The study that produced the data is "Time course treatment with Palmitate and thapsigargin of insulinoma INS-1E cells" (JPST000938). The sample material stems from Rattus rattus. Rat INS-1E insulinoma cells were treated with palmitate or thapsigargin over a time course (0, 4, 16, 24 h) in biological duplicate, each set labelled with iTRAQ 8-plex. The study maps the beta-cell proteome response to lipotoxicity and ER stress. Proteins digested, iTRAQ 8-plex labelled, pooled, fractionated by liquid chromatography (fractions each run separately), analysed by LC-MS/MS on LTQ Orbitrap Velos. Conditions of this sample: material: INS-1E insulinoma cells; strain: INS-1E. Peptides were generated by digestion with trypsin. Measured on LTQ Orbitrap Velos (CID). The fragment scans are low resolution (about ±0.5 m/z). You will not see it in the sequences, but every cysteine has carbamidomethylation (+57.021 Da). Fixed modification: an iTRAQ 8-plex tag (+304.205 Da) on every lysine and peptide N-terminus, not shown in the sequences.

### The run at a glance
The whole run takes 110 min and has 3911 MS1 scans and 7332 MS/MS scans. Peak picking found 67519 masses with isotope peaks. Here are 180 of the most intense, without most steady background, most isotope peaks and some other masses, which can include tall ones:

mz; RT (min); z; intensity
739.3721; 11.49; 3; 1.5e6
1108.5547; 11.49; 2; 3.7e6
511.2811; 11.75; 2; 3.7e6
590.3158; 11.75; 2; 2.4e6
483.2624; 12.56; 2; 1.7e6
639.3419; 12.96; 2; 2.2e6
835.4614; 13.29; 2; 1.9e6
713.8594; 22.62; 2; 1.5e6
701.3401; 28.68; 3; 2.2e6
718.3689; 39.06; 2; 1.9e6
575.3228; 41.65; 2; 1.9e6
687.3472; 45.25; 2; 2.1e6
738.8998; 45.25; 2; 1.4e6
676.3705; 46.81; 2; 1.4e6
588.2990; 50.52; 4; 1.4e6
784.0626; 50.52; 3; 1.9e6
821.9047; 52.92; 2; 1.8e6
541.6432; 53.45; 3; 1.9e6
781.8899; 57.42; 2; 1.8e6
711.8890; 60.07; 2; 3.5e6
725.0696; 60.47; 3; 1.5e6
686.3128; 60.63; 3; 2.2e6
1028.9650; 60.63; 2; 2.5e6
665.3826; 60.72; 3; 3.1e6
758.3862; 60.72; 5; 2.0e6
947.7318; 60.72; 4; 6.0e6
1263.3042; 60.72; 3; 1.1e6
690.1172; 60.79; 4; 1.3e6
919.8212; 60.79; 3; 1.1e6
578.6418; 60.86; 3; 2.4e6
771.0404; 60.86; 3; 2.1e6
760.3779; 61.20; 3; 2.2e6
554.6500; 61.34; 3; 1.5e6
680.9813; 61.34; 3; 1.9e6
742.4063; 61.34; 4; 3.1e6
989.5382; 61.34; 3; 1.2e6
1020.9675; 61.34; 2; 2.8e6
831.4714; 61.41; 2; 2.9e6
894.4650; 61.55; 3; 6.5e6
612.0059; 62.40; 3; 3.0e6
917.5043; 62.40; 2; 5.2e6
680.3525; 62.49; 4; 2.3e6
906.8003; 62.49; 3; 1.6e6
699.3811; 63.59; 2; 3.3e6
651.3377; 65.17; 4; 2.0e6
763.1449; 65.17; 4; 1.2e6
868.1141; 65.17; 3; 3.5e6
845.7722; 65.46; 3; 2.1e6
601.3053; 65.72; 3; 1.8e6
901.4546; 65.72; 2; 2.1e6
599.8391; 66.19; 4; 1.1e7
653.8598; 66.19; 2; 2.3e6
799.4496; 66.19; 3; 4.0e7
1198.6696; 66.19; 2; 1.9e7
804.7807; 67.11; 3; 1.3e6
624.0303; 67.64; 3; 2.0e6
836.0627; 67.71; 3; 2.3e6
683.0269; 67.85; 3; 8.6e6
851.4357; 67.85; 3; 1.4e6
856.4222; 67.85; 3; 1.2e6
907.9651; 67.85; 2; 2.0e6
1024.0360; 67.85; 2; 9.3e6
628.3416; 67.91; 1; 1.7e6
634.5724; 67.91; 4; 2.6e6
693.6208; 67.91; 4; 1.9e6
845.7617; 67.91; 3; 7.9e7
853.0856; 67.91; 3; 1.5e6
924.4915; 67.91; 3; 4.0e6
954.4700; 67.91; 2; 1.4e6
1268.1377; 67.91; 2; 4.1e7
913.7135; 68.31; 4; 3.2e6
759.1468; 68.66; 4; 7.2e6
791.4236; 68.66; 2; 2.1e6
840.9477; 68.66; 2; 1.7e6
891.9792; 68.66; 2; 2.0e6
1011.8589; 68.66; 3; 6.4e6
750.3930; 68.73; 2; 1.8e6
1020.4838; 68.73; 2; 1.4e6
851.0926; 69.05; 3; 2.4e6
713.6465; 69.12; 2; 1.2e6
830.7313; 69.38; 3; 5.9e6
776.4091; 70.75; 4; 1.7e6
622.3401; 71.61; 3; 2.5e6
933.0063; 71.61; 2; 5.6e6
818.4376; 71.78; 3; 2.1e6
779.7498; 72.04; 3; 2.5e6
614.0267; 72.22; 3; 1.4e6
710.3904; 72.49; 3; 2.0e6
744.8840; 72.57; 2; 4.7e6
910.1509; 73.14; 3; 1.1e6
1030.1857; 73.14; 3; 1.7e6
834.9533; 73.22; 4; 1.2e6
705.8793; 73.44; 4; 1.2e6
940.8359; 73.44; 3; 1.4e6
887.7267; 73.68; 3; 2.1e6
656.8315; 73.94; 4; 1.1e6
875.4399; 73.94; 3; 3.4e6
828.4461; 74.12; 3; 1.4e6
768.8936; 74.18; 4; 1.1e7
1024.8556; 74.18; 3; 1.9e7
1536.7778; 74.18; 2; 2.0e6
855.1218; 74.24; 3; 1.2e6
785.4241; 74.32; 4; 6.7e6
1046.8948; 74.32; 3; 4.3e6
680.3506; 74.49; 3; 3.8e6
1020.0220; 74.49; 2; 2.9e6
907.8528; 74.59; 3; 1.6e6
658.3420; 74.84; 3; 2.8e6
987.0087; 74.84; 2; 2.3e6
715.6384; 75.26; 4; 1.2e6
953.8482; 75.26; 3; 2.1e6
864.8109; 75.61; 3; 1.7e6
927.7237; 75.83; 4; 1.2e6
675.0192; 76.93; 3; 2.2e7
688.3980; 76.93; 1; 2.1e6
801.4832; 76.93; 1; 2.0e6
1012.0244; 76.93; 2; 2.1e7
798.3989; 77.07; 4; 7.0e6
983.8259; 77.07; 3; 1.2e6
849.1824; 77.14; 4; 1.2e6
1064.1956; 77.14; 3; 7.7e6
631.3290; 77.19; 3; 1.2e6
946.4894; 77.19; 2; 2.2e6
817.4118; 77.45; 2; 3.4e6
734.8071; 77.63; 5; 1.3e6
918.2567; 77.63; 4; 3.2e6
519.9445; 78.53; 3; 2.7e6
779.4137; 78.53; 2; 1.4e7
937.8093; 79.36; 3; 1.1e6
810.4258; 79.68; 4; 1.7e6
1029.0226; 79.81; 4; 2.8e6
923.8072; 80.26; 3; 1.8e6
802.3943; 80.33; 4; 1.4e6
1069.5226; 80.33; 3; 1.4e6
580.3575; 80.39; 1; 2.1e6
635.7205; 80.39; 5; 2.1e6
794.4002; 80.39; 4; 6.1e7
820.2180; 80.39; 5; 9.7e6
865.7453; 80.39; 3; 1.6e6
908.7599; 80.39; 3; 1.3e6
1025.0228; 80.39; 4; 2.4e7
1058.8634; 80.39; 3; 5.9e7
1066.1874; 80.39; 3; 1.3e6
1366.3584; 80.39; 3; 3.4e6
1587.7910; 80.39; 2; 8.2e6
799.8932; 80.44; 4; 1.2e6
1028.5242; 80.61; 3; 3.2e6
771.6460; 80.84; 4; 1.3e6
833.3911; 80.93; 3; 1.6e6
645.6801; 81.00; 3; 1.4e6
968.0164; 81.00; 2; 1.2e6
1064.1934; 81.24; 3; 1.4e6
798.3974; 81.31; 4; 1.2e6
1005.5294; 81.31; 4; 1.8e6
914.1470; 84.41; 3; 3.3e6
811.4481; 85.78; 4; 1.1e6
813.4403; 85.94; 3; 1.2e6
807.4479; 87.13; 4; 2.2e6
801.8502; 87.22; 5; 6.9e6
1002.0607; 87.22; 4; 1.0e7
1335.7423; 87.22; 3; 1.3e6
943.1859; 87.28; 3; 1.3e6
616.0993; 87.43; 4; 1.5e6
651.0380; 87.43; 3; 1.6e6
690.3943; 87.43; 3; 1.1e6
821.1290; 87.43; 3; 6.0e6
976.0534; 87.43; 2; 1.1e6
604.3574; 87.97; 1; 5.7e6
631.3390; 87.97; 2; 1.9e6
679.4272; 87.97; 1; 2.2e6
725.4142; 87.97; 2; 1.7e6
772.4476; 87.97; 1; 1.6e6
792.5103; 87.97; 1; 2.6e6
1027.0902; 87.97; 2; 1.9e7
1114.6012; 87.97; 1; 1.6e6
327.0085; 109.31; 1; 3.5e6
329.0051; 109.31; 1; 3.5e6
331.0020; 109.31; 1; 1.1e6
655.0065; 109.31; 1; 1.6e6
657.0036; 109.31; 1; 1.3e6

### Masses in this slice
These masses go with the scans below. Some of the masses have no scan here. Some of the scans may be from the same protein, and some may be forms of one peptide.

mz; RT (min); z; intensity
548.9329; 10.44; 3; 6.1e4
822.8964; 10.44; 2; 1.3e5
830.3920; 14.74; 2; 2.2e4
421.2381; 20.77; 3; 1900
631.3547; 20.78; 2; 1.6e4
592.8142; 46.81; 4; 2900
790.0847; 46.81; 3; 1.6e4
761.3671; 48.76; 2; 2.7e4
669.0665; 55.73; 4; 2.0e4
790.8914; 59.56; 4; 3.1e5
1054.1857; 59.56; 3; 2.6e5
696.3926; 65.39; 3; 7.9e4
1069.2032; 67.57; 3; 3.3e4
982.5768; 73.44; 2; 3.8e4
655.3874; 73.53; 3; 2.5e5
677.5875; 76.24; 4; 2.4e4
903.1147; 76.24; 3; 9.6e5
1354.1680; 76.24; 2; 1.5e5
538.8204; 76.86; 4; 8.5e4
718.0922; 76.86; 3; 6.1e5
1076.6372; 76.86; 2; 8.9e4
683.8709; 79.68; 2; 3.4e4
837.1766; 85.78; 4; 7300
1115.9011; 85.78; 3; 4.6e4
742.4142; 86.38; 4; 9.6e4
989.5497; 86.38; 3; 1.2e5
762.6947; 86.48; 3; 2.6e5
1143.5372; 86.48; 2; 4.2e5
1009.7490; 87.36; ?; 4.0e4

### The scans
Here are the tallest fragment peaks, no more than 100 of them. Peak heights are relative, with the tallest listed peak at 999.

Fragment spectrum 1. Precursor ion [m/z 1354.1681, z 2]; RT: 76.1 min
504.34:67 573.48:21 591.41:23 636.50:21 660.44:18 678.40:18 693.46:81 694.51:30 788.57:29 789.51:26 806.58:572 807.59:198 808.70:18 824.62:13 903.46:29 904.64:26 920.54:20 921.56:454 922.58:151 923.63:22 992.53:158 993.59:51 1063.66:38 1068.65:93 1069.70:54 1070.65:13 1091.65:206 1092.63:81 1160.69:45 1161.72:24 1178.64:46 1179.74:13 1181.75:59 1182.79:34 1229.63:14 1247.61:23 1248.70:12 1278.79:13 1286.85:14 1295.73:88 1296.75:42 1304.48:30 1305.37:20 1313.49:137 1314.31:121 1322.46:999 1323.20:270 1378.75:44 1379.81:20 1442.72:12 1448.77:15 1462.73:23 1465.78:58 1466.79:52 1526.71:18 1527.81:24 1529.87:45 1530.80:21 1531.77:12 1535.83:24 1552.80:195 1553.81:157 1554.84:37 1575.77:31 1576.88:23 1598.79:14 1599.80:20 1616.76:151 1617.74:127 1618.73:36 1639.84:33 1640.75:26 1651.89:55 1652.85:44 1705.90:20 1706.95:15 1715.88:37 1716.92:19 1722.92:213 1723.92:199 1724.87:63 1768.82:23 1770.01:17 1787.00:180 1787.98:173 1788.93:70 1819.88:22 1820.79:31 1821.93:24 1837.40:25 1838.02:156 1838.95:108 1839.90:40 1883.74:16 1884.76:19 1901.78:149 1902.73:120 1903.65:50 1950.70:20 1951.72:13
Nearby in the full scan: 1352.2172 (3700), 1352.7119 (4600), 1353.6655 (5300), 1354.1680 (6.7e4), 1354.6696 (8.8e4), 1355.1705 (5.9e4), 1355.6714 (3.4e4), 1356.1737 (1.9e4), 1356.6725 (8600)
What each peak is: b_2 = 504.34 | b_3-H2O = 573.48 | b_3 = 591.41 | y_5 = 636.50 | b_4-H2O = 660.44 | y_6 = 693.46 | y_6 13C = 694.51 | y_7 = 806.58 | y_7 13C = 807.59 | y_8 or b_6 = 921.56 | b_7 = 992.53 | b_7 13C = 993.59 | a_8 = 1063.66 | y_9 = 1068.65 | y_9 13C = 1069.70 | b_8 = 1091.65 | b_8 13C = 1092.63 | b_9-H2O = 1160.69 | b_9 = 1178.64 | b_9 13C = 1179.74 | y_10 = 1181.75 | y_10 13C = 1182.79 | b_10-H2O = 1247.61 | y_11 = 1295.73 | y_11 13C = 1296.75 | y_13 = 1529.87 | y_13 13C = 1530.80 | y_14-NH3 = 1599.80 | y_14 = 1616.76 | y_14 13C = 1617.74 | b_13 = 1639.84 | b_13 13C = 1640.75 | y_15 = 1715.88 | y_15 13C = 1716.92 | y_16 = 1787.00 | y_16 13C = 1787.98
Leading candidate: AQSSQDAVSSM[+15.9949]NLFDLGGQYLR
Probability: 99%
Alternatives: none close
Protein: Poly(U)-binding-splicing factor PUF60 (Puf60, Q9WV25, Rattus norvegicus)

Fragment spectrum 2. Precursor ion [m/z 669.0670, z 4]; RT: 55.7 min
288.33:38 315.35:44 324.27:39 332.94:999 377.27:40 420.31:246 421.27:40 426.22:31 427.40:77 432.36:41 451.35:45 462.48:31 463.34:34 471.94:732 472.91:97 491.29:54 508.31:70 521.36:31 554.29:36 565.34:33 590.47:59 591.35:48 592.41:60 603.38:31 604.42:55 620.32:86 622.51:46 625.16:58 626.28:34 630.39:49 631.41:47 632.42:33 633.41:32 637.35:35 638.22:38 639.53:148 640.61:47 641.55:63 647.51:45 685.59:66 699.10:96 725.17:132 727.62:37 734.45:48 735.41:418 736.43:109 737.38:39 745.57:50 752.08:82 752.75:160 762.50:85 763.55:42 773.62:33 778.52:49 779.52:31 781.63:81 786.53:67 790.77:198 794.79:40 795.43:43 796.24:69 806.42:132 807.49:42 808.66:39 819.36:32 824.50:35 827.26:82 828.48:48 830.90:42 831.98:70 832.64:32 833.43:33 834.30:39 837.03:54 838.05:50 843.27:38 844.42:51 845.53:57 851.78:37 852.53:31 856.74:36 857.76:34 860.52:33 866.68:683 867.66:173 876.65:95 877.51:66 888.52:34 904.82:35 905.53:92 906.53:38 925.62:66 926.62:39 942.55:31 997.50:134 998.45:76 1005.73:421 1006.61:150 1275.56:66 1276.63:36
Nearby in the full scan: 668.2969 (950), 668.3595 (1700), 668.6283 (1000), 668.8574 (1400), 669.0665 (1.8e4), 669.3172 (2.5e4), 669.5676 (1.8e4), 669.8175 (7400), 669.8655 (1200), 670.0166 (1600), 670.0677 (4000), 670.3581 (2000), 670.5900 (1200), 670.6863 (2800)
What each peak is: y_2 = 288.33 | y_5++ = 332.94 | b_1 = 420.31 | b_1 13C = 421.27 | a_2 = 463.34 | y_7++ = 471.94 | b_2 = 491.29 | a_3 = 592.41 | b_3 = 620.32 | y_10++ = 639.53 | b_10++ = 699.10 | b_4 = 735.41 | b_4 13C = 736.43 | y_19+++ = 752.08 | y_6-NH3 = 762.50 | y_6-NH3 13C = 763.55 | b_5 = 806.42 | b_5 13C = 807.49 | b_13++ = 866.68 | b_6 = 905.53 | b_6 13C = 906.53 | y_7 = 942.55 | b_15++ = 1005.73
Leading candidate: DAEDAVYGRDGYDYDGYRLR
Probability: 99%
Alternatives: none close
Protein: Serine/arginine-rich splicing factor 1 (Srsf1, A0A8I6GMR8, Rattus norvegicus)

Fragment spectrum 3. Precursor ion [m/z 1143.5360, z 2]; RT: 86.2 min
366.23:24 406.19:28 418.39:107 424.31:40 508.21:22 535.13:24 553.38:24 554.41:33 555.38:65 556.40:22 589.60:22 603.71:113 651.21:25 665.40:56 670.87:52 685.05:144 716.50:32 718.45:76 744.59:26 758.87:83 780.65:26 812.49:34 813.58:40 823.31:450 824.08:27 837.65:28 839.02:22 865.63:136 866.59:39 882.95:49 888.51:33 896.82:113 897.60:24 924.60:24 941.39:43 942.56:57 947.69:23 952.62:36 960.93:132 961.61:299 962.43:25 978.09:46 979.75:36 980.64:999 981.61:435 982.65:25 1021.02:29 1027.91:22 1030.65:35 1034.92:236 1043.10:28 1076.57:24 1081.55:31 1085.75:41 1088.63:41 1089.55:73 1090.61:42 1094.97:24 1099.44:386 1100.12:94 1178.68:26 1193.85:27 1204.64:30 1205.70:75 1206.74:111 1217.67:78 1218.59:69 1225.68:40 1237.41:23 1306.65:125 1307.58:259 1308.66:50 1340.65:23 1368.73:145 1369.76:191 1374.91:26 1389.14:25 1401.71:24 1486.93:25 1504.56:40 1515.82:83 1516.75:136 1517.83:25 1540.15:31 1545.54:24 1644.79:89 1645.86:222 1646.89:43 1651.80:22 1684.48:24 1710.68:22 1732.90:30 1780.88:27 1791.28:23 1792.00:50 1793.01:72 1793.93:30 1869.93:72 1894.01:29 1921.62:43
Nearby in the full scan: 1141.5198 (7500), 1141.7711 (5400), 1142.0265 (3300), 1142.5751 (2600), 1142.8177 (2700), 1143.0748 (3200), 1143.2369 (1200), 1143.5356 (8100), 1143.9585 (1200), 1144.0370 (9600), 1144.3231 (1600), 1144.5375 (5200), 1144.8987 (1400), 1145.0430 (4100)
What each peak is: y_3 = 366.23 | b_1 = 418.39 | b_2 = 555.38 | b_2 13C = 556.40 | b_7++ = 603.71 | b_8++ = 685.05 | b_3 = 718.45 | b_10++ = 823.31 | a_4 = 837.65 | b_4 = 865.63 | b_4 13C = 866.59 | b_11++ = 896.82 | a_5 = 952.62 | b_12++ = 960.93 | b_5 = 980.64 | b_5 13C = 981.61 | y_8 = 1081.55 | b_14++ = 1099.44 | b_7 = 1205.70 | y_10 = 1306.65 | b_8 = 1368.73 | b_9 = 1515.82 | b_10 = 1644.79 | b_11 = 1792.00
Leading candidate: IHYFDPQYFEFEFEA
Probability: 99%
Alternatives: none close
Protein: Eukaryotic translation initiation factor 3 subunit I (Eif3i, B0BNA7, Rattus norvegicus)

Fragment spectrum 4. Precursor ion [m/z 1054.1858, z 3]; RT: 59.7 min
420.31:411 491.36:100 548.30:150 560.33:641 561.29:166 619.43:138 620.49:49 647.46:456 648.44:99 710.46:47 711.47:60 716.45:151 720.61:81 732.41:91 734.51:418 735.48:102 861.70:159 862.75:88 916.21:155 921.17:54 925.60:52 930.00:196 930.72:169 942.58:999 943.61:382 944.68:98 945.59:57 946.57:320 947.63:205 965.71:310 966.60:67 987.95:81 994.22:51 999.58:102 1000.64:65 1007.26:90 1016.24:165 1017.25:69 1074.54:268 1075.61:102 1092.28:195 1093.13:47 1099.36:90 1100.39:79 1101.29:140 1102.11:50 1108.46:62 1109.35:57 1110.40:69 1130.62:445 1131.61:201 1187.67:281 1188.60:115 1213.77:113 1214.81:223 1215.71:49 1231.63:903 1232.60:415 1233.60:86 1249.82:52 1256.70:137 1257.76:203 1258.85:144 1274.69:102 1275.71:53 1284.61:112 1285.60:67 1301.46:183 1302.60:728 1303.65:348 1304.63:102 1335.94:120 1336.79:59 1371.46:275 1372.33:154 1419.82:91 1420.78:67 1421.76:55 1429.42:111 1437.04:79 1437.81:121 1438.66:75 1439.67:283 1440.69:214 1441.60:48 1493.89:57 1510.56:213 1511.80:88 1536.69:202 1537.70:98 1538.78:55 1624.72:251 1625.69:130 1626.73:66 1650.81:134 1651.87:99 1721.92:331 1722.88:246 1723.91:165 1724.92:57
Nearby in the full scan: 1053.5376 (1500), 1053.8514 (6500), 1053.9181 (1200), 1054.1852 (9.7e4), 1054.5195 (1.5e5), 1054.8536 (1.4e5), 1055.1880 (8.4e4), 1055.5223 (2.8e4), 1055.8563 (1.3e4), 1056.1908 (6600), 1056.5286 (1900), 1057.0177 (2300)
What each peak is: b_1 = 420.31 | b_2 = 491.36 | b_3 = 548.30 | y_5 = 560.33 | y_5 13C = 561.29 | a_4 = 619.43 | b_4 = 647.46 | b_4 13C = 648.44 | y_14-H2O++ = 711.47 | b_5-H2O = 716.45 | y_14++ = 720.61 | y_7 = 732.41 | b_5 = 734.51 | b_5 13C = 735.48 | b_14++ = 861.70 | b_15-H2O++ = 921.17 | b_15++ = 930.00 | y_9 = 942.58 | y_9 13C = 943.61 | b_7 = 946.57 | b_7 13C = 947.63 | b_16++ = 965.71 | y_19++ = 987.95 | b_17-H2O++ = 1007.26 | b_17++ = 1016.24 | b_8 = 1074.54 | b_8 13C = 1075.61 | b_19-H2O++ = 1101.29 | y_11 = 1130.62 | y_11 13C = 1131.61 | b_9 = 1187.67 | b_9 13C = 1188.60 | y_12 = 1231.63 | y_12 13C = 1232.60 | b_10-H2O = 1256.70 | y_24++ or b_10-NH3 = 1257.76 | b_10 = 1274.69 | b_10 13C = 1275.71 | b_23++ = 1301.46 | y_13 = 1302.60 | y_13 13C = 1303.65 | y_26++ = 1335.94 | y_27++ = 1371.46 | b_11-H2O = 1419.82 | b_26++ = 1437.04 | b_11 = 1437.81 | b_11 13C = 1438.66 | y_14 = 1439.67 | y_14 13C = 1440.69 | b_12 = 1536.69 | b_12 13C = 1537.70 | y_16 = 1624.72 | y_16 13C = 1625.69 | b_13 = 1650.81 | b_13 13C = 1651.87 | b_14 = 1721.92 | b_14 13C = 1722.88
Leading candidate: DAGVSPDQISYVNAHATSTPLGDAAENR
Probability: 99%
Alternatives: none close
Protein: 3-oxoacyl-[acyl-carrier-protein] synthase, mitochondrial (Oxsm, G3V6R7, Rattus norvegicus)

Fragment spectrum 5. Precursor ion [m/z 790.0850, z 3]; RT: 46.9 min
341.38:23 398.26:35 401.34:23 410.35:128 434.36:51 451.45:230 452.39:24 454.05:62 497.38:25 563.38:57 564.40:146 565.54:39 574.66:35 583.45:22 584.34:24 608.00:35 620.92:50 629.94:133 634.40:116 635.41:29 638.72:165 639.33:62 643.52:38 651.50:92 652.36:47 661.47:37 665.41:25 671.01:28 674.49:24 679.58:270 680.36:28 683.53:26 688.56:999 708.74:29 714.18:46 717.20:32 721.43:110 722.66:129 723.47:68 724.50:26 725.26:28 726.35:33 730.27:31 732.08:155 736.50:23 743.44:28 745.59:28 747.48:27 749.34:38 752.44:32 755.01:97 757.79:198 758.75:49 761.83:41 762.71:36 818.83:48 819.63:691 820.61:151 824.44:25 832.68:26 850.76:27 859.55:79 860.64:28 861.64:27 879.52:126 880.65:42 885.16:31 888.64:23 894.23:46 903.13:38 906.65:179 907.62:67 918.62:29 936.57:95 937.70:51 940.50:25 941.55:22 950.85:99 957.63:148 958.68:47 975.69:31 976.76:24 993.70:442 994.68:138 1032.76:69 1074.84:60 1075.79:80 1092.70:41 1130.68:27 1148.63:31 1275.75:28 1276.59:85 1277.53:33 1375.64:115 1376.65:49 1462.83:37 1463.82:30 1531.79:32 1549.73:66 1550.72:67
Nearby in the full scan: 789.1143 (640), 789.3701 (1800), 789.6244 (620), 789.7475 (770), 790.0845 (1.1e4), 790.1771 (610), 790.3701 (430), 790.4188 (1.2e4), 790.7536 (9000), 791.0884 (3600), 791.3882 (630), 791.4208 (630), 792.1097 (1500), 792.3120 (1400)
What each peak is: y_5++ = 410.35 | y_1 = 451.45 | y_1 13C = 452.39 | b_2 = 563.38 | y_2 = 564.40 | y_2 13C = 565.54 | b_10-H2O++ = 629.94 | b_3 = 634.40 | b_3 13C = 635.41 | b_10++ = 638.72 | y_3 = 651.50 | y_3 13C = 652.36 | b_11-H2O++ = 679.58 | b_11++ = 688.56 | b_4 = 721.43 | y_4 = 722.66 | y_4 13C = 723.47 | b_12++ = 732.08 | y_12++ = 745.59 | y_5 = 819.63 | y_5 13C = 820.61 | b_6 = 879.52 | b_6 13C = 880.65 | y_6-H2O = 888.64 | y_6 = 906.65 | y_6 13C = 907.62 | b_7 = 936.57 | b_7 13C = 937.70 | y_7-H2O = 975.69 | y_7-H2O 13C = 976.76 | y_7 = 993.70 | y_7 13C = 994.68 | y_8 = 1092.70 | b_9 = 1148.63 | b_10 = 1276.59 | b_10 13C = 1277.53 | b_11 = 1375.64 | b_11 13C = 1376.65 | b_12 = 1462.83 | b_12 13C = 1463.82 | b_13-H2O = 1531.79 | b_13 = 1549.73 | b_13 13C = 1550.72
Leading candidate: EEASGTGPDQVSSPASLK
Probability: 99%
Alternatives: none close
Protein: Protein Atg16l2 (Atg16l2, D4A9M7, Rattus norvegicus)

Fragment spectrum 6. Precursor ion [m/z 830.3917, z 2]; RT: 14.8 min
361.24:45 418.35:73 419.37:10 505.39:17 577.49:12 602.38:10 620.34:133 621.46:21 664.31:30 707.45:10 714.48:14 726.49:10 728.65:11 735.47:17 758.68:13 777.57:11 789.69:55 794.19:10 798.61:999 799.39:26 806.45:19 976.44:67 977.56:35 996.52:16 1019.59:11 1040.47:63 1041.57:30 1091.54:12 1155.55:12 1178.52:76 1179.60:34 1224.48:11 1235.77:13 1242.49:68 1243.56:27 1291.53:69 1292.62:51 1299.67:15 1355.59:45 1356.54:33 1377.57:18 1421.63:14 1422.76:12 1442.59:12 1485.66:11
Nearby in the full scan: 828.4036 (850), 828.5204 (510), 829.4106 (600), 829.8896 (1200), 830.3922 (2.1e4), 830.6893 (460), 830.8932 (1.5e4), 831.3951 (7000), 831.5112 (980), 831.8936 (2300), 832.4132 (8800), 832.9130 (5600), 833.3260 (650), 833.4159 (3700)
What each peak is: y_3 = 361.24 | b_1 = 418.35 | b_1 13C = 419.37 | b_2 = 505.39 | b_3-H2O = 602.38 | b_3 = 620.34 | b_3 13C = 621.46 | y_6 = 664.31 | b_4 = 707.45 | b_7 = 996.52 | y_10 = 1040.47 | y_10 13C = 1041.57 | y_12 = 1242.49 | y_12 13C = 1243.56 | b_10 = 1299.67 | b_12 = 1485.66
Leading candidate: LSDSM[+15.9949]AASSEGER
Probability: 99%
Alternatives: none close
Protein: Thyroid hormone receptor interactor 11 (Trip11, D4ABD7, Rattus norvegicus)

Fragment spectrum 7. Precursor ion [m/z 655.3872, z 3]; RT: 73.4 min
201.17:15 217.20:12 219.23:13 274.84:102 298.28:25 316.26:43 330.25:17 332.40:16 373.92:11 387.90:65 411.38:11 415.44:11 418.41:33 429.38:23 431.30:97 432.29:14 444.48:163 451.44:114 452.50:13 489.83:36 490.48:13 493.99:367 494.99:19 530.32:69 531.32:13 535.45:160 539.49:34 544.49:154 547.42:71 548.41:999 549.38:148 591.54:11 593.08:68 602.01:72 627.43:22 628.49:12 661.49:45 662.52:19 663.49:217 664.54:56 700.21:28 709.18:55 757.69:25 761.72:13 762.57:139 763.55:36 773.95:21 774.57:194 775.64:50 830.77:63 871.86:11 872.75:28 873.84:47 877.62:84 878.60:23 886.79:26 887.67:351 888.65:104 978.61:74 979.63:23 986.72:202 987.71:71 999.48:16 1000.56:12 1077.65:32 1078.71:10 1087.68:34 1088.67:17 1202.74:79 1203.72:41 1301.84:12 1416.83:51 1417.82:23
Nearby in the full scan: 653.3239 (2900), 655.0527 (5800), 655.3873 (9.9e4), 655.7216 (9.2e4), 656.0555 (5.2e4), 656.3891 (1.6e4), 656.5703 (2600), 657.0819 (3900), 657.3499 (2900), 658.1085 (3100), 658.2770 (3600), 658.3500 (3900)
What each peak is: y_2++ = 274.84 | b_1 = 418.41 | b_5++ = 444.48 | y_1 = 451.44 | y_1 13C = 452.50 | y_6++ = 489.83 | b_6++ = 493.99 | b_7-H2O++ = 535.45 | y_7++ = 539.49 | b_7++ = 544.49 | b_2 = 547.42 | y_2 = 548.41 | y_2 13C = 549.38 | b_8-H2O++ = 593.08 | b_8++ = 602.01 | b_3 = 661.49 | b_3 13C = 662.52 | y_3 = 663.49 | y_3 13C = 664.54 | b_10++ = 709.18 | y_4 = 762.57 | y_4 13C = 763.55 | y_11++ = 773.95 | b_4 = 774.57 | b_4 13C = 775.64 | y_5 = 877.62 | y_5 13C = 878.60 | b_5 = 887.67 | b_5 13C = 888.65 | y_6 = 978.61 | y_6 13C = 979.63 | b_6 = 986.72 | b_6 13C = 987.71 | y_7 = 1077.65 | y_7 13C = 1078.71 | b_7 = 1087.68 | b_7 13C = 1088.67 | b_8 = 1202.74 | b_8 13C = 1203.72 | b_9 = 1301.84 | b_10 = 1416.83
Leading candidate: LENIIVTDVDPK
Probability: 99%
Alternatives: none close
Protein: Vacuolar protein sorting 13 homolog C (Vps13c, A0A8I5ZMR7, Rattus norvegicus)

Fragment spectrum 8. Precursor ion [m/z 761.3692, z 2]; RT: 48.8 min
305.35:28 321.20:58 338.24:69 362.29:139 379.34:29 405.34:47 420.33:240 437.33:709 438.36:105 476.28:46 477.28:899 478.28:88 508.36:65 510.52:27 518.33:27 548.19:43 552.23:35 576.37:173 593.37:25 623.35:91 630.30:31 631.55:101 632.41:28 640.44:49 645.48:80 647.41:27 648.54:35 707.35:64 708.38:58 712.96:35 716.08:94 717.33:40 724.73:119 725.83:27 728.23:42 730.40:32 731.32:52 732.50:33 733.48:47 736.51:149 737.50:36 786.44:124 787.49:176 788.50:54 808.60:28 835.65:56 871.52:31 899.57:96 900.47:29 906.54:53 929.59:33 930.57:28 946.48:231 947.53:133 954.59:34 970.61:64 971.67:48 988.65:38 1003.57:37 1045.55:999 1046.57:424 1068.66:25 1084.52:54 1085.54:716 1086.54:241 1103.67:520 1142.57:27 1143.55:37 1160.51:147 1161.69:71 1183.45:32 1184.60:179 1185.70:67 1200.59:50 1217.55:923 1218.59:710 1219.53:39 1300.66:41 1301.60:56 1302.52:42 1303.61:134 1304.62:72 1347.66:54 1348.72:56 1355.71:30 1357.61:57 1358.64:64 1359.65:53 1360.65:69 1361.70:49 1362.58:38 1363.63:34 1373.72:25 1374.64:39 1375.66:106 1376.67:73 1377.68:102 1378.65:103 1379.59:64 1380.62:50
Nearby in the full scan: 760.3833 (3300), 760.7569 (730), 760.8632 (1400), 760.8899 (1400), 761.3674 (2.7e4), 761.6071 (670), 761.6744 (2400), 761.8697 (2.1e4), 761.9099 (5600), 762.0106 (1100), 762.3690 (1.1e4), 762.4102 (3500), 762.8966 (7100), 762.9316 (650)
What each peak is: y_2-NH3 = 321.20 | y_2 = 338.24 | b_1 = 362.29 | y_3-NH3 = 420.33 | y_3 = 437.33 | y_3 13C = 438.36 | b_2 = 477.28 | b_2 13C = 478.28 | b_3 = 576.37 | y_5 = 623.35 | b_4 = 736.51 | b_4 13C = 737.50 | y_6 = 786.44 | a_5 = 871.52 | b_5 = 899.57 | b_5 13C = 900.47 | y_7 = 946.48 | y_7 13C = 947.53 | b_6 = 970.61 | b_6 13C = 971.67 | y_8 = 1045.55 | y_8 13C = 1046.57 | b_7 = 1085.54 | b_7 13C = 1086.54 | y_9-H2O = 1142.57 | y_9-NH3 = 1143.55 | y_9 = 1160.51 | y_9 13C = 1161.69 | b_8 = 1184.60 | b_8 13C = 1185.70 | b_9 = 1347.66 | b_9 13C = 1348.72
Leading candidate: GDVCYADVYR
Probability: 99%
Alternatives: none close
Protein: Serine/arginine-rich splicing factor 1 (Srsf1, A0A8I6GMR8, Rattus norvegicus)

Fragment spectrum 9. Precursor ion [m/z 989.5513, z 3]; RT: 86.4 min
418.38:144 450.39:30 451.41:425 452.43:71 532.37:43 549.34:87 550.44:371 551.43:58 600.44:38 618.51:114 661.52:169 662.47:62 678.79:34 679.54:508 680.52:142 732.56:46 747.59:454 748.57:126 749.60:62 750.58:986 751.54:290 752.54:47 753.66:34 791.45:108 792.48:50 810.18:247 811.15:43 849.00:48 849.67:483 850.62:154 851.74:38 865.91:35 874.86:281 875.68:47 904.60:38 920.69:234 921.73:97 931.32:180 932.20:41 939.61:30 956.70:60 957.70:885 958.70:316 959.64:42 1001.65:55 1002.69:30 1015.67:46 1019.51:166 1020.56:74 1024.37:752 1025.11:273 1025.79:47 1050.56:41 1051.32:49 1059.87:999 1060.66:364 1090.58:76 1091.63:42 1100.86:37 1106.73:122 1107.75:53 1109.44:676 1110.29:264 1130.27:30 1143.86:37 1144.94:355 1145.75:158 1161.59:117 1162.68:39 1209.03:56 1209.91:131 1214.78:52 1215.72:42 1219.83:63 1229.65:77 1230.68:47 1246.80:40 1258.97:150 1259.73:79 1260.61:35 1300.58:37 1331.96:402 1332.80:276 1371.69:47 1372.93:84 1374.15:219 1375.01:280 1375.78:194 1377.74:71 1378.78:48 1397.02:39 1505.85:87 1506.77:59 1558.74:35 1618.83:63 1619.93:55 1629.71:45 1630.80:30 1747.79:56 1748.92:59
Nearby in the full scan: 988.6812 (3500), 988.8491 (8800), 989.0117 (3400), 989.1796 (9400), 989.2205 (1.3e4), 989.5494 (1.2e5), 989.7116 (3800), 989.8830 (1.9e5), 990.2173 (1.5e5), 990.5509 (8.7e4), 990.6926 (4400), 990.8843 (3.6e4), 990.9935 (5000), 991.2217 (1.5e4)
What each peak is: b_1 = 418.38 | y_1 = 451.41 | y_1 13C = 452.43 | y_2 = 550.44 | y_2 13C = 551.43 | b_3 = 618.51 | y_3-H2O = 661.52 | y_3 = 679.54 | y_3 13C = 680.52 | y_4-H2O = 732.56 | b_4 = 747.59 | b_4 13C = 748.57 | y_4 = 750.58 | y_4 13C = 751.54 | b_11++ = 810.18 | y_5 = 849.67 | y_5 13C = 850.62 | b_12++ = 874.86 | y_6 = 920.69 | y_6 13C = 921.73 | b_13++ = 931.32 | b_6 = 957.70 | b_6 13C = 958.70 | b_15++ = 1024.37 | b_16++ = 1059.87 | y_8 = 1106.73 | y_8 13C = 1107.75 | b_17++ = 1109.44 | b_18++ = 1144.94 | b_8 = 1214.78 | b_8 13C = 1215.72 | y_9 = 1219.83 | b_20++ = 1258.97 | b_9 = 1377.74 | b_9 13C = 1378.78 | b_10 = 1505.85 | b_10 13C = 1506.77
Leading candidate: LSLEPLPCYQLELDAAVAEVK
Probability: 99%
Alternatives: none close
Protein: NudC domain-containing protein 1 (Nudcd1, A0A9K3Y8F7, Rattus norvegicus)

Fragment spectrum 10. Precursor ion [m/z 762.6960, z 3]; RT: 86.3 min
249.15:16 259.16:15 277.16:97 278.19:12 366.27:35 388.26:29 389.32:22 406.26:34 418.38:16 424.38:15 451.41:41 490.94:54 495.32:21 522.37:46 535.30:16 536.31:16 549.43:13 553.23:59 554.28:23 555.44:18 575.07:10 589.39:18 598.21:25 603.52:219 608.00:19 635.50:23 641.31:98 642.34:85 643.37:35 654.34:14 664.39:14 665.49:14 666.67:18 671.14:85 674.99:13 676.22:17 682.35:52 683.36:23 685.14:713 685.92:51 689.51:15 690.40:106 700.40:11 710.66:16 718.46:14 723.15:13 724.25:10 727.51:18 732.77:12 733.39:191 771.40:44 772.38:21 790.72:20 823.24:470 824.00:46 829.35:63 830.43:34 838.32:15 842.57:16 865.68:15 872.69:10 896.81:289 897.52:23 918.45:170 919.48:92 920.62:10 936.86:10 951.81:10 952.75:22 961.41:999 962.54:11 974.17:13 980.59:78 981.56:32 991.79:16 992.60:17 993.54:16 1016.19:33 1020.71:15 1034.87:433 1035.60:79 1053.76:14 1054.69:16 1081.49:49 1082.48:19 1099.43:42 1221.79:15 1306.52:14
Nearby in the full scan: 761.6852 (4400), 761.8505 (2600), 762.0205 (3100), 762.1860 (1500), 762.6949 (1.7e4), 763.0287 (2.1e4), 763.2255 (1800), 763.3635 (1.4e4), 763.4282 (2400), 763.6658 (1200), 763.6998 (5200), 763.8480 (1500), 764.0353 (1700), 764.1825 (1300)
The same neutral mass as scan 3, at another charge and at about the same time. Shared peaks include scan 3's b_5, b_7++, b_8++, b_10++, b_11++, b_12++, y_3 and y_8.
What each peak is: y_3 = 366.27 | b_5++ = 490.94 | y_4 = 495.32 | b_7++ = 603.52 | y_5 = 642.34 | y_5 13C = 643.37 | b_8++ = 685.14 | a_3 = 690.40 | y_6 = 771.40 | y_6 13C = 772.38 | b_10++ = 823.24 | b_11++ = 896.81 | y_7 = 918.45 | y_7 13C = 919.48 | b_12++ = 961.41 | b_5 = 980.59 | b_5 13C = 981.56 | b_13++ = 1034.87 | y_8 = 1081.49 | y_8 13C = 1082.48
Leading candidate: IHYFDPQYFEFEFEA
Probability: 99%
Alternatives: none close
Protein: Eukaryotic translation initiation factor 3 subunit I (Eif3i, B0BNA7, Rattus norvegicus)

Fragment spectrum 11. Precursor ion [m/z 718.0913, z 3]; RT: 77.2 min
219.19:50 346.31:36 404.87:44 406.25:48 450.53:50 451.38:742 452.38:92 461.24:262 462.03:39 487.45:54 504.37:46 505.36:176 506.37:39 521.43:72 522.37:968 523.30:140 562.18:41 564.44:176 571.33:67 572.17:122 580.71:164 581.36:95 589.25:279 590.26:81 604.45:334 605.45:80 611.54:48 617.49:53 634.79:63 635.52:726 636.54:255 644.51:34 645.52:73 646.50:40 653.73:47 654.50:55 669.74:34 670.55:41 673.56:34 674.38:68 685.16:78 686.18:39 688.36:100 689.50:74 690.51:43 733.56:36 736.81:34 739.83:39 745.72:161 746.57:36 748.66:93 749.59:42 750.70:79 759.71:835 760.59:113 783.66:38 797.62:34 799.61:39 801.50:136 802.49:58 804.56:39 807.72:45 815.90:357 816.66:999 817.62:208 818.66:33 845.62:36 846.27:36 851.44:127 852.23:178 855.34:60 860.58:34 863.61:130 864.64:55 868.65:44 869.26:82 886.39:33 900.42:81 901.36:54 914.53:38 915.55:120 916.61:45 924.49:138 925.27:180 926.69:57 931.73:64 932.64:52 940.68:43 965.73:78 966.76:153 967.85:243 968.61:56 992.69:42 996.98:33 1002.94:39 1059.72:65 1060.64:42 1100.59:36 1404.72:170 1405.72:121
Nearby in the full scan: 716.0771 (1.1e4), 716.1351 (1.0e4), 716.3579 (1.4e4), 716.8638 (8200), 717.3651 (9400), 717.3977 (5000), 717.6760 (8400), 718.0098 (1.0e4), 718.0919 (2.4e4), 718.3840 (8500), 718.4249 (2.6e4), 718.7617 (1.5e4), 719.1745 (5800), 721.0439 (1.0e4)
What each peak is: b_1 = 406.25 | y_1 = 451.38 | y_1 13C = 452.38 | b_2-H2O = 487.45 | y_2-H2O = 504.37 | b_2 = 505.36 | b_2 13C = 506.37 | y_2 = 522.37 | y_2 13C = 523.30 | b_8-H2O++ = 572.17 | b_8++ = 580.71 | b_3 = 604.45 | b_3 13C = 605.45 | y_8++ = 611.54 | y_3-H2O = 617.49 | y_3 = 635.52 | y_3 13C = 636.54 | b_9++ = 645.52 | y_4 = 748.66 | y_4 13C = 749.59 | b_11++ = 759.71 | b_12++ = 815.90 | y_5-H2O = 845.62 | b_13++ = 851.44 | y_5 = 863.61 | y_5 13C = 864.64 | b_6 = 931.73 | y_6 = 992.69 | b_7 = 1059.72 | b_7 13C = 1060.64 | b_10 = 1404.72 | b_10 13C = 1405.72
Leading candidate: TVVLVDQTEDILAK
Probability: 99%
Alternatives: none close
Protein: Hydroxyacyl-coenzyme A dehydrogenase, mitochondrial (Hadh, Q9WVK7, Rattus norvegicus)

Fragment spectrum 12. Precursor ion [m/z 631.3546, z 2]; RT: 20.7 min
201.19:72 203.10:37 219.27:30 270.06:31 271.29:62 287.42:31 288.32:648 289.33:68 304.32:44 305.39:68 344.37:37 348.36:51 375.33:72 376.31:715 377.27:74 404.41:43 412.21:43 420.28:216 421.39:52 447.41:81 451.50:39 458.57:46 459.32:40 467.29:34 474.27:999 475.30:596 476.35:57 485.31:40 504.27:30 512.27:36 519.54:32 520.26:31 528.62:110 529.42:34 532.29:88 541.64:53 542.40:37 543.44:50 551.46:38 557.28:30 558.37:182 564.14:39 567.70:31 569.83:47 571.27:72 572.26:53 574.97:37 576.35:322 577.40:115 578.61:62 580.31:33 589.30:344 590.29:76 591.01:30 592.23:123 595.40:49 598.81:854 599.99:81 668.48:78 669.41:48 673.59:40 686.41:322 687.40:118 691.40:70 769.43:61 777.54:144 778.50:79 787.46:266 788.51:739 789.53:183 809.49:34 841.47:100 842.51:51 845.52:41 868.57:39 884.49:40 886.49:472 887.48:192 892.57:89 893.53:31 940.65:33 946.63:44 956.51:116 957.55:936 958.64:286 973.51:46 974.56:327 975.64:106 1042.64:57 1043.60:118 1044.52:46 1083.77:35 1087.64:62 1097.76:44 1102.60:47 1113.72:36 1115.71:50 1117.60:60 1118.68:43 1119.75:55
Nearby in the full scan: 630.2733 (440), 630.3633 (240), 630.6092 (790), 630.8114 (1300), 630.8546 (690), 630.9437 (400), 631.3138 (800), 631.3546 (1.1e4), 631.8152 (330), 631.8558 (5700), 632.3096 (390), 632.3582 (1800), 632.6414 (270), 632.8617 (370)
What each peak is: y_2 = 288.32 | a_1 = 348.36 | b_1 = 376.31 | b_1 13C = 377.27 | a_2 = 447.41 | y_4 = 474.27 | b_3-H2O = 558.37 | b_3 = 576.35 | b_3 13C = 577.40 | y_5 = 589.30 | y_5 13C = 590.29 | y_6-H2O = 668.48 | b_4 = 673.59 | y_6 = 686.41 | y_6 13C = 687.40 | y_7-H2O = 769.43 | y_7 = 787.46 | b_5 = 788.51 | b_5 13C = 789.53 | b_6 = 845.52 | y_8-H2O = 868.57 | y_8 = 886.49 | y_8 13C = 887.48 | b_7-H2O = 956.51 | b_7-NH3 = 957.55 | b_7-NH3 13C = 958.64 | b_7 = 974.56 | b_7 13C = 975.64 | b_8 = 1087.64
Leading candidate: AVTPN[+0.9840]GEIR
Probability: 99%
Alternatives: none close
Protein: Arf-GAP with Rho-GAP domain, ANK repeat and PH domain-containing protein 1 (Arap1, A0A8I6AQA1, Rattus norvegicus)

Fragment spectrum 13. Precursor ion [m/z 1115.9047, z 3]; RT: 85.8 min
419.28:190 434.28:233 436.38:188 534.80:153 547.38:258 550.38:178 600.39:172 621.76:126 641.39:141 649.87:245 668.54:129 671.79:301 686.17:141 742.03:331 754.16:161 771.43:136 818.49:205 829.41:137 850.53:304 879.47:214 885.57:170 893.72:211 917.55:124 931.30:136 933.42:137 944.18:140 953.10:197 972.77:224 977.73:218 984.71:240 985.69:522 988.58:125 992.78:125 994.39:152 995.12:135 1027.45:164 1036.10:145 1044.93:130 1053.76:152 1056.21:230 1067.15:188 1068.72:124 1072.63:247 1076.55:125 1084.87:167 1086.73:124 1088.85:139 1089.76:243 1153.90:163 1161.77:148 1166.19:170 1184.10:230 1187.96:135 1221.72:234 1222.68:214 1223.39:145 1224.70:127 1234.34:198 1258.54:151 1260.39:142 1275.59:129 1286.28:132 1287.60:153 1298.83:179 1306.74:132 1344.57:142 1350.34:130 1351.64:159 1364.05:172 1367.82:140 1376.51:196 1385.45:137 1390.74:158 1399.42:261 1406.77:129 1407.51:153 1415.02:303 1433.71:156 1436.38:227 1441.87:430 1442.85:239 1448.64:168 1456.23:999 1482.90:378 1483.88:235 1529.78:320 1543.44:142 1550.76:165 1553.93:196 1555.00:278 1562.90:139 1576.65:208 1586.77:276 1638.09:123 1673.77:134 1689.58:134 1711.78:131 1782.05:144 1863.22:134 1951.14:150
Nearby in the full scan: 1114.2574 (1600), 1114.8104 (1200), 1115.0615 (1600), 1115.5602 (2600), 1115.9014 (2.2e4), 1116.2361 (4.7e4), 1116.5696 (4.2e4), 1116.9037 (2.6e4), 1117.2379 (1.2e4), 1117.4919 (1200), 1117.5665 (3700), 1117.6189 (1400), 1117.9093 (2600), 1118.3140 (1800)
What each peak is: y_3-NH3 = 419.28 | b_1 = 434.28 | y_3 = 436.38 | b_2 = 547.38 | b_12++ = 742.03 | y_7 = 850.53 | b_6 = 885.57 | b_15-H2O++ = 893.72 | b_16++ = 953.10 | b_17-H2O++ = 972.77 | b_8-H2O = 1068.72 | b_8 = 1086.73 | b_20++ = 1184.10 | y_10 = 1221.72 | y_10 13C = 1222.68 | y_23++ = 1287.60 | b_10 = 1298.83 | y_25++ = 1351.64 | b_24++ = 1399.42 | y_12 = 1441.87 | y_12 13C = 1442.85 | b_25++ = 1456.23 | b_12 = 1482.90 | b_12 13C = 1483.88 | b_13 = 1553.93
Leading candidate: ELPAGINSIVAIASYTGYNQEDSVIM[+15.9949]NR
Probability: 99%
Alternatives: none close
Protein: DNA-directed RNA polymerase subunit beta (Polr2b, A6JCV0, Rattus norvegicus)

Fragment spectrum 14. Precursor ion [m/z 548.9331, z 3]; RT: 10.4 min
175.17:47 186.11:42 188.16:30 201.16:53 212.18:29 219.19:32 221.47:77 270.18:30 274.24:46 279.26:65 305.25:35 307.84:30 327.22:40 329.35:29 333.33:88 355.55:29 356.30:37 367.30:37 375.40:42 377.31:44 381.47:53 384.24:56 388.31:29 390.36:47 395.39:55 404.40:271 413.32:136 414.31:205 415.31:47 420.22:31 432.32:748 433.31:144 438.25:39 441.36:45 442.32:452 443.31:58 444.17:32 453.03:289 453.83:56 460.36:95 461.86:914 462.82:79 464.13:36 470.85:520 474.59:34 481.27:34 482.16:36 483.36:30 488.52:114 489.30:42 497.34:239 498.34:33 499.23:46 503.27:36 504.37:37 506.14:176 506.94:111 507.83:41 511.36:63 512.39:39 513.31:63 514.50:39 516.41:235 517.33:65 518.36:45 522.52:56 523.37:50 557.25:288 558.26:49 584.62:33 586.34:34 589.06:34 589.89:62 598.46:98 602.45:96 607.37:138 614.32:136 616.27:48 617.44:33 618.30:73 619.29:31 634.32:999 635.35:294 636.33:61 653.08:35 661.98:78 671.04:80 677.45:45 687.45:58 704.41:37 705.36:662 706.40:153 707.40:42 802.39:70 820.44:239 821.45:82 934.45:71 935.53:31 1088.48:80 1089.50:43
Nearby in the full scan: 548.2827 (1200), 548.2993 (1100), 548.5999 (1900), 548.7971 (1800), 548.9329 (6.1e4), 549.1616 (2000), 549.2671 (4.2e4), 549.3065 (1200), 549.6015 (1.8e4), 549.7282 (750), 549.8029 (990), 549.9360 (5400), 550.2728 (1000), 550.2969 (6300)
What each peak is: y_1 = 175.17 | y_2 = 274.24 | b_5++ = 413.32 | a_1 = 414.31 | y_4 = 432.32 | y_4 13C = 433.31 | b_1 = 442.32 | b_1 13C = 443.31 | b_6-H2O++ = 461.86 | b_6++ = 470.85 | b_7-H2O++ = 497.34 | b_7++ = 506.14 | y_10++ = 516.41 | b_2 = 557.25 | b_2 13C = 558.26 | a_3 = 586.34 | b_9-H2O++ = 598.46 | y_12++ = 602.45 | b_9++ = 607.37 | b_3 = 614.32 | y_6 = 634.32 | y_6 13C = 635.35 | y_7 = 705.36 | y_7 13C = 706.40 | y_8 = 820.44 | y_8 13C = 821.45 | y_9 = 934.45 | y_9 13C = 935.53 | y_11 = 1088.48 | y_11 13C = 1089.50
Leading candidate: HN[+0.9840]GPNDASDGTVR
Probability: 95%
Alternatives: none close
Protein: Heterogeneous nuclear ribonucleoprotein H3 (Hnrnph3, D4ABK7, Rattus norvegicus)

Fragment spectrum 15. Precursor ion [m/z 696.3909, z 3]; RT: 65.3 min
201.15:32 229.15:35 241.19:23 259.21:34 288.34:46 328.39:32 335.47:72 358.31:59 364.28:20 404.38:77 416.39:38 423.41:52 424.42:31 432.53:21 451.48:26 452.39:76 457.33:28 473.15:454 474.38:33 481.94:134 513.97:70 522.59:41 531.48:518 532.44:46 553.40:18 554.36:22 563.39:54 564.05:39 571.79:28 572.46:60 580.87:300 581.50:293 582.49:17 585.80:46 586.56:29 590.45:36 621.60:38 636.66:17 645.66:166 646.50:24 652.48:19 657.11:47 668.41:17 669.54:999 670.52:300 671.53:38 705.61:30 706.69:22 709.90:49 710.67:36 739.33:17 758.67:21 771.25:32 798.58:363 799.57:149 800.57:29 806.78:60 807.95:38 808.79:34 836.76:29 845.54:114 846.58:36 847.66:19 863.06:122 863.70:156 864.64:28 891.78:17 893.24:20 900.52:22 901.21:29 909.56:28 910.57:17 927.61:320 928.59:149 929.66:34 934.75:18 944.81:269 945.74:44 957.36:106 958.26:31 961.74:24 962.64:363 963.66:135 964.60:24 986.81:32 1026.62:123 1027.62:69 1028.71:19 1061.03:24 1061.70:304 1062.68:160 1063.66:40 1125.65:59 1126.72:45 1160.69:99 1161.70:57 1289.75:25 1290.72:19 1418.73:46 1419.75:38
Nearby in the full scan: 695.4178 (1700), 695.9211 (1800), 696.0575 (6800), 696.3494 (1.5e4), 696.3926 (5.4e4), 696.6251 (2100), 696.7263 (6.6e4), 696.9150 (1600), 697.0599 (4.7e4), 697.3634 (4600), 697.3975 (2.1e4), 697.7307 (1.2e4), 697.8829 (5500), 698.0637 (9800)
What each peak is: y_2 = 288.34 | b_1 = 404.38 | y_3 = 416.39 | b_7++ = 481.94 | y_9++ = 513.97 | b_8++ = 531.48 | y_10++ = 563.39 | b_9++ = 580.87 | b_3 = 590.45 | b_10++ = 645.66 | y_6 = 669.54 | y_6 13C = 670.52 | b_4 = 705.61 | y_7 = 798.58 | y_7 13C = 799.57 | b_6-H2O = 845.54 | b_6 = 863.70 | b_6 13C = 864.64 | y_8-H2O = 909.56 | y_8-H2O 13C = 910.57 | y_8 = 927.61 | y_8 13C = 928.59 | b_16++ = 957.36 | b_7 = 962.64 | b_7 13C = 963.66 | y_9 = 1026.62 | y_9 13C = 1027.62 | b_8 = 1061.70 | b_8 13C = 1062.68 | y_10 = 1125.65 | y_10 13C = 1126.72 | b_9 = 1160.69 | b_9 13C = 1161.70 | b_10 = 1289.75 | b_10 13C = 1290.72
Leading candidate: VSVN[+0.9840]GTVVVEEPVGQLR
Probability: 95%
Alternatives: none close
Protein: Phosphoribosylformylglycinamidine synthase (Pfas, D4AB17, Rattus norvegicus)

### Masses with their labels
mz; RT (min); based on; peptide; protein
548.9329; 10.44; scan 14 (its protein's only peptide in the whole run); HN[+0.9840]GPNDASDGTVR; Hnrnph3 (rests on one peptide)
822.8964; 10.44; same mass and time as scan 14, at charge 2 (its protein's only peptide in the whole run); HN[+0.9840]GPNDASDGTVR; Hnrnph3 (rests on one peptide)
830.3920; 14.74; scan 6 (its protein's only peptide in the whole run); LSDSM[+15.9949]AASSEGER; Trip11 (rests on one peptide)
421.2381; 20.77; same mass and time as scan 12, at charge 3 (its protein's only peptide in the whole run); AVTPN[+0.9840]GEIR; Arap1 (rests on one peptide)
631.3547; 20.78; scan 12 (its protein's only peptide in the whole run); AVTPN[+0.9840]GEIR; Arap1 (rests on one peptide)
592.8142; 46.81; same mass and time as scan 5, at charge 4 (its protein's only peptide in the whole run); EEASGTGPDQVSSPASLK; Atg16l2 (rests on one peptide)
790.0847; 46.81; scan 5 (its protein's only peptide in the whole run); EEASGTGPDQVSSPASLK; Atg16l2 (rests on one peptide)
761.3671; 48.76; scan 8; GDVCYADVYR; Srsf1
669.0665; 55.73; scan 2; DAEDAVYGRDGYDYDGYRLR; Srsf1
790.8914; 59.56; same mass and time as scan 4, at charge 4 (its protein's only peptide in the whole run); DAGVSPDQISYVNAHATSTPLGDAAENR; Oxsm (rests on one peptide)
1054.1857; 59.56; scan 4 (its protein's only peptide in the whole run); DAGVSPDQISYVNAHATSTPLGDAAENR; Oxsm (rests on one peptide)
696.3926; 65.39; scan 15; VSVN[+0.9840]GTVVVEEPVGQLR; Pfas
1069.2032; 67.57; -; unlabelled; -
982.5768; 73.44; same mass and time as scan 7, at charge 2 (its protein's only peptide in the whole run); LENIIVTDVDPK; Vps13c (rests on one peptide)
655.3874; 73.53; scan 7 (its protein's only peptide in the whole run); LENIIVTDVDPK; Vps13c (rests on one peptide)
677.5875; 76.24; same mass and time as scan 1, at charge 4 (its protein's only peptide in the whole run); AQSSQDAVSSM[+15.9949]NLFDLGGQYLR; Puf60 (rests on one peptide)
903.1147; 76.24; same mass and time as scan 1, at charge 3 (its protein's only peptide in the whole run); AQSSQDAVSSM[+15.9949]NLFDLGGQYLR; Puf60 (rests on one peptide)
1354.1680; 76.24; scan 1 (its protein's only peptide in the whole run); AQSSQDAVSSM[+15.9949]NLFDLGGQYLR; Puf60 (rests on one peptide)
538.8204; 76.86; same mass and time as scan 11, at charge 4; TVVLVDQTEDILAK; Hadh
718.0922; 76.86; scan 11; TVVLVDQTEDILAK; Hadh
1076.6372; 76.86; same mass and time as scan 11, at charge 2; TVVLVDQTEDILAK; Hadh
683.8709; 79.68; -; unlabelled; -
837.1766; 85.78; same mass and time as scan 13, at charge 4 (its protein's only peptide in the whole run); ELPAGINSIVAIASYTGYNQEDSVIM[+15.9949]NR; Polr2b (rests on one peptide)
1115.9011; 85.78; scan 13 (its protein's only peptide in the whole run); ELPAGINSIVAIASYTGYNQEDSVIM[+15.9949]NR; Polr2b (rests on one peptide)
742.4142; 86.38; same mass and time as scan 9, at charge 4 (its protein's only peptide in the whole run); LSLEPLPCYQLELDAAVAEVK; Nudcd1 (rests on one peptide)
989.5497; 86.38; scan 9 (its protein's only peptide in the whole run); LSLEPLPCYQLELDAAVAEVK; Nudcd1 (rests on one peptide)
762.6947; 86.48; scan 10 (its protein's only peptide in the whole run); IHYFDPQYFEFEFEA; Eif3i (rests on one peptide)
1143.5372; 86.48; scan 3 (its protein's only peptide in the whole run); IHYFDPQYFEFEFEA; Eif3i (rests on one peptide)
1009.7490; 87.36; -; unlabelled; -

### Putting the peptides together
- Scans 2 and 8: 2 peptides of Serine/arginine-rich splicing factor 1 (Srsf1, A0A8I6GMR8, Rattus norvegicus). These scans cover residues 66-85 and 145-154 of its 253 residues.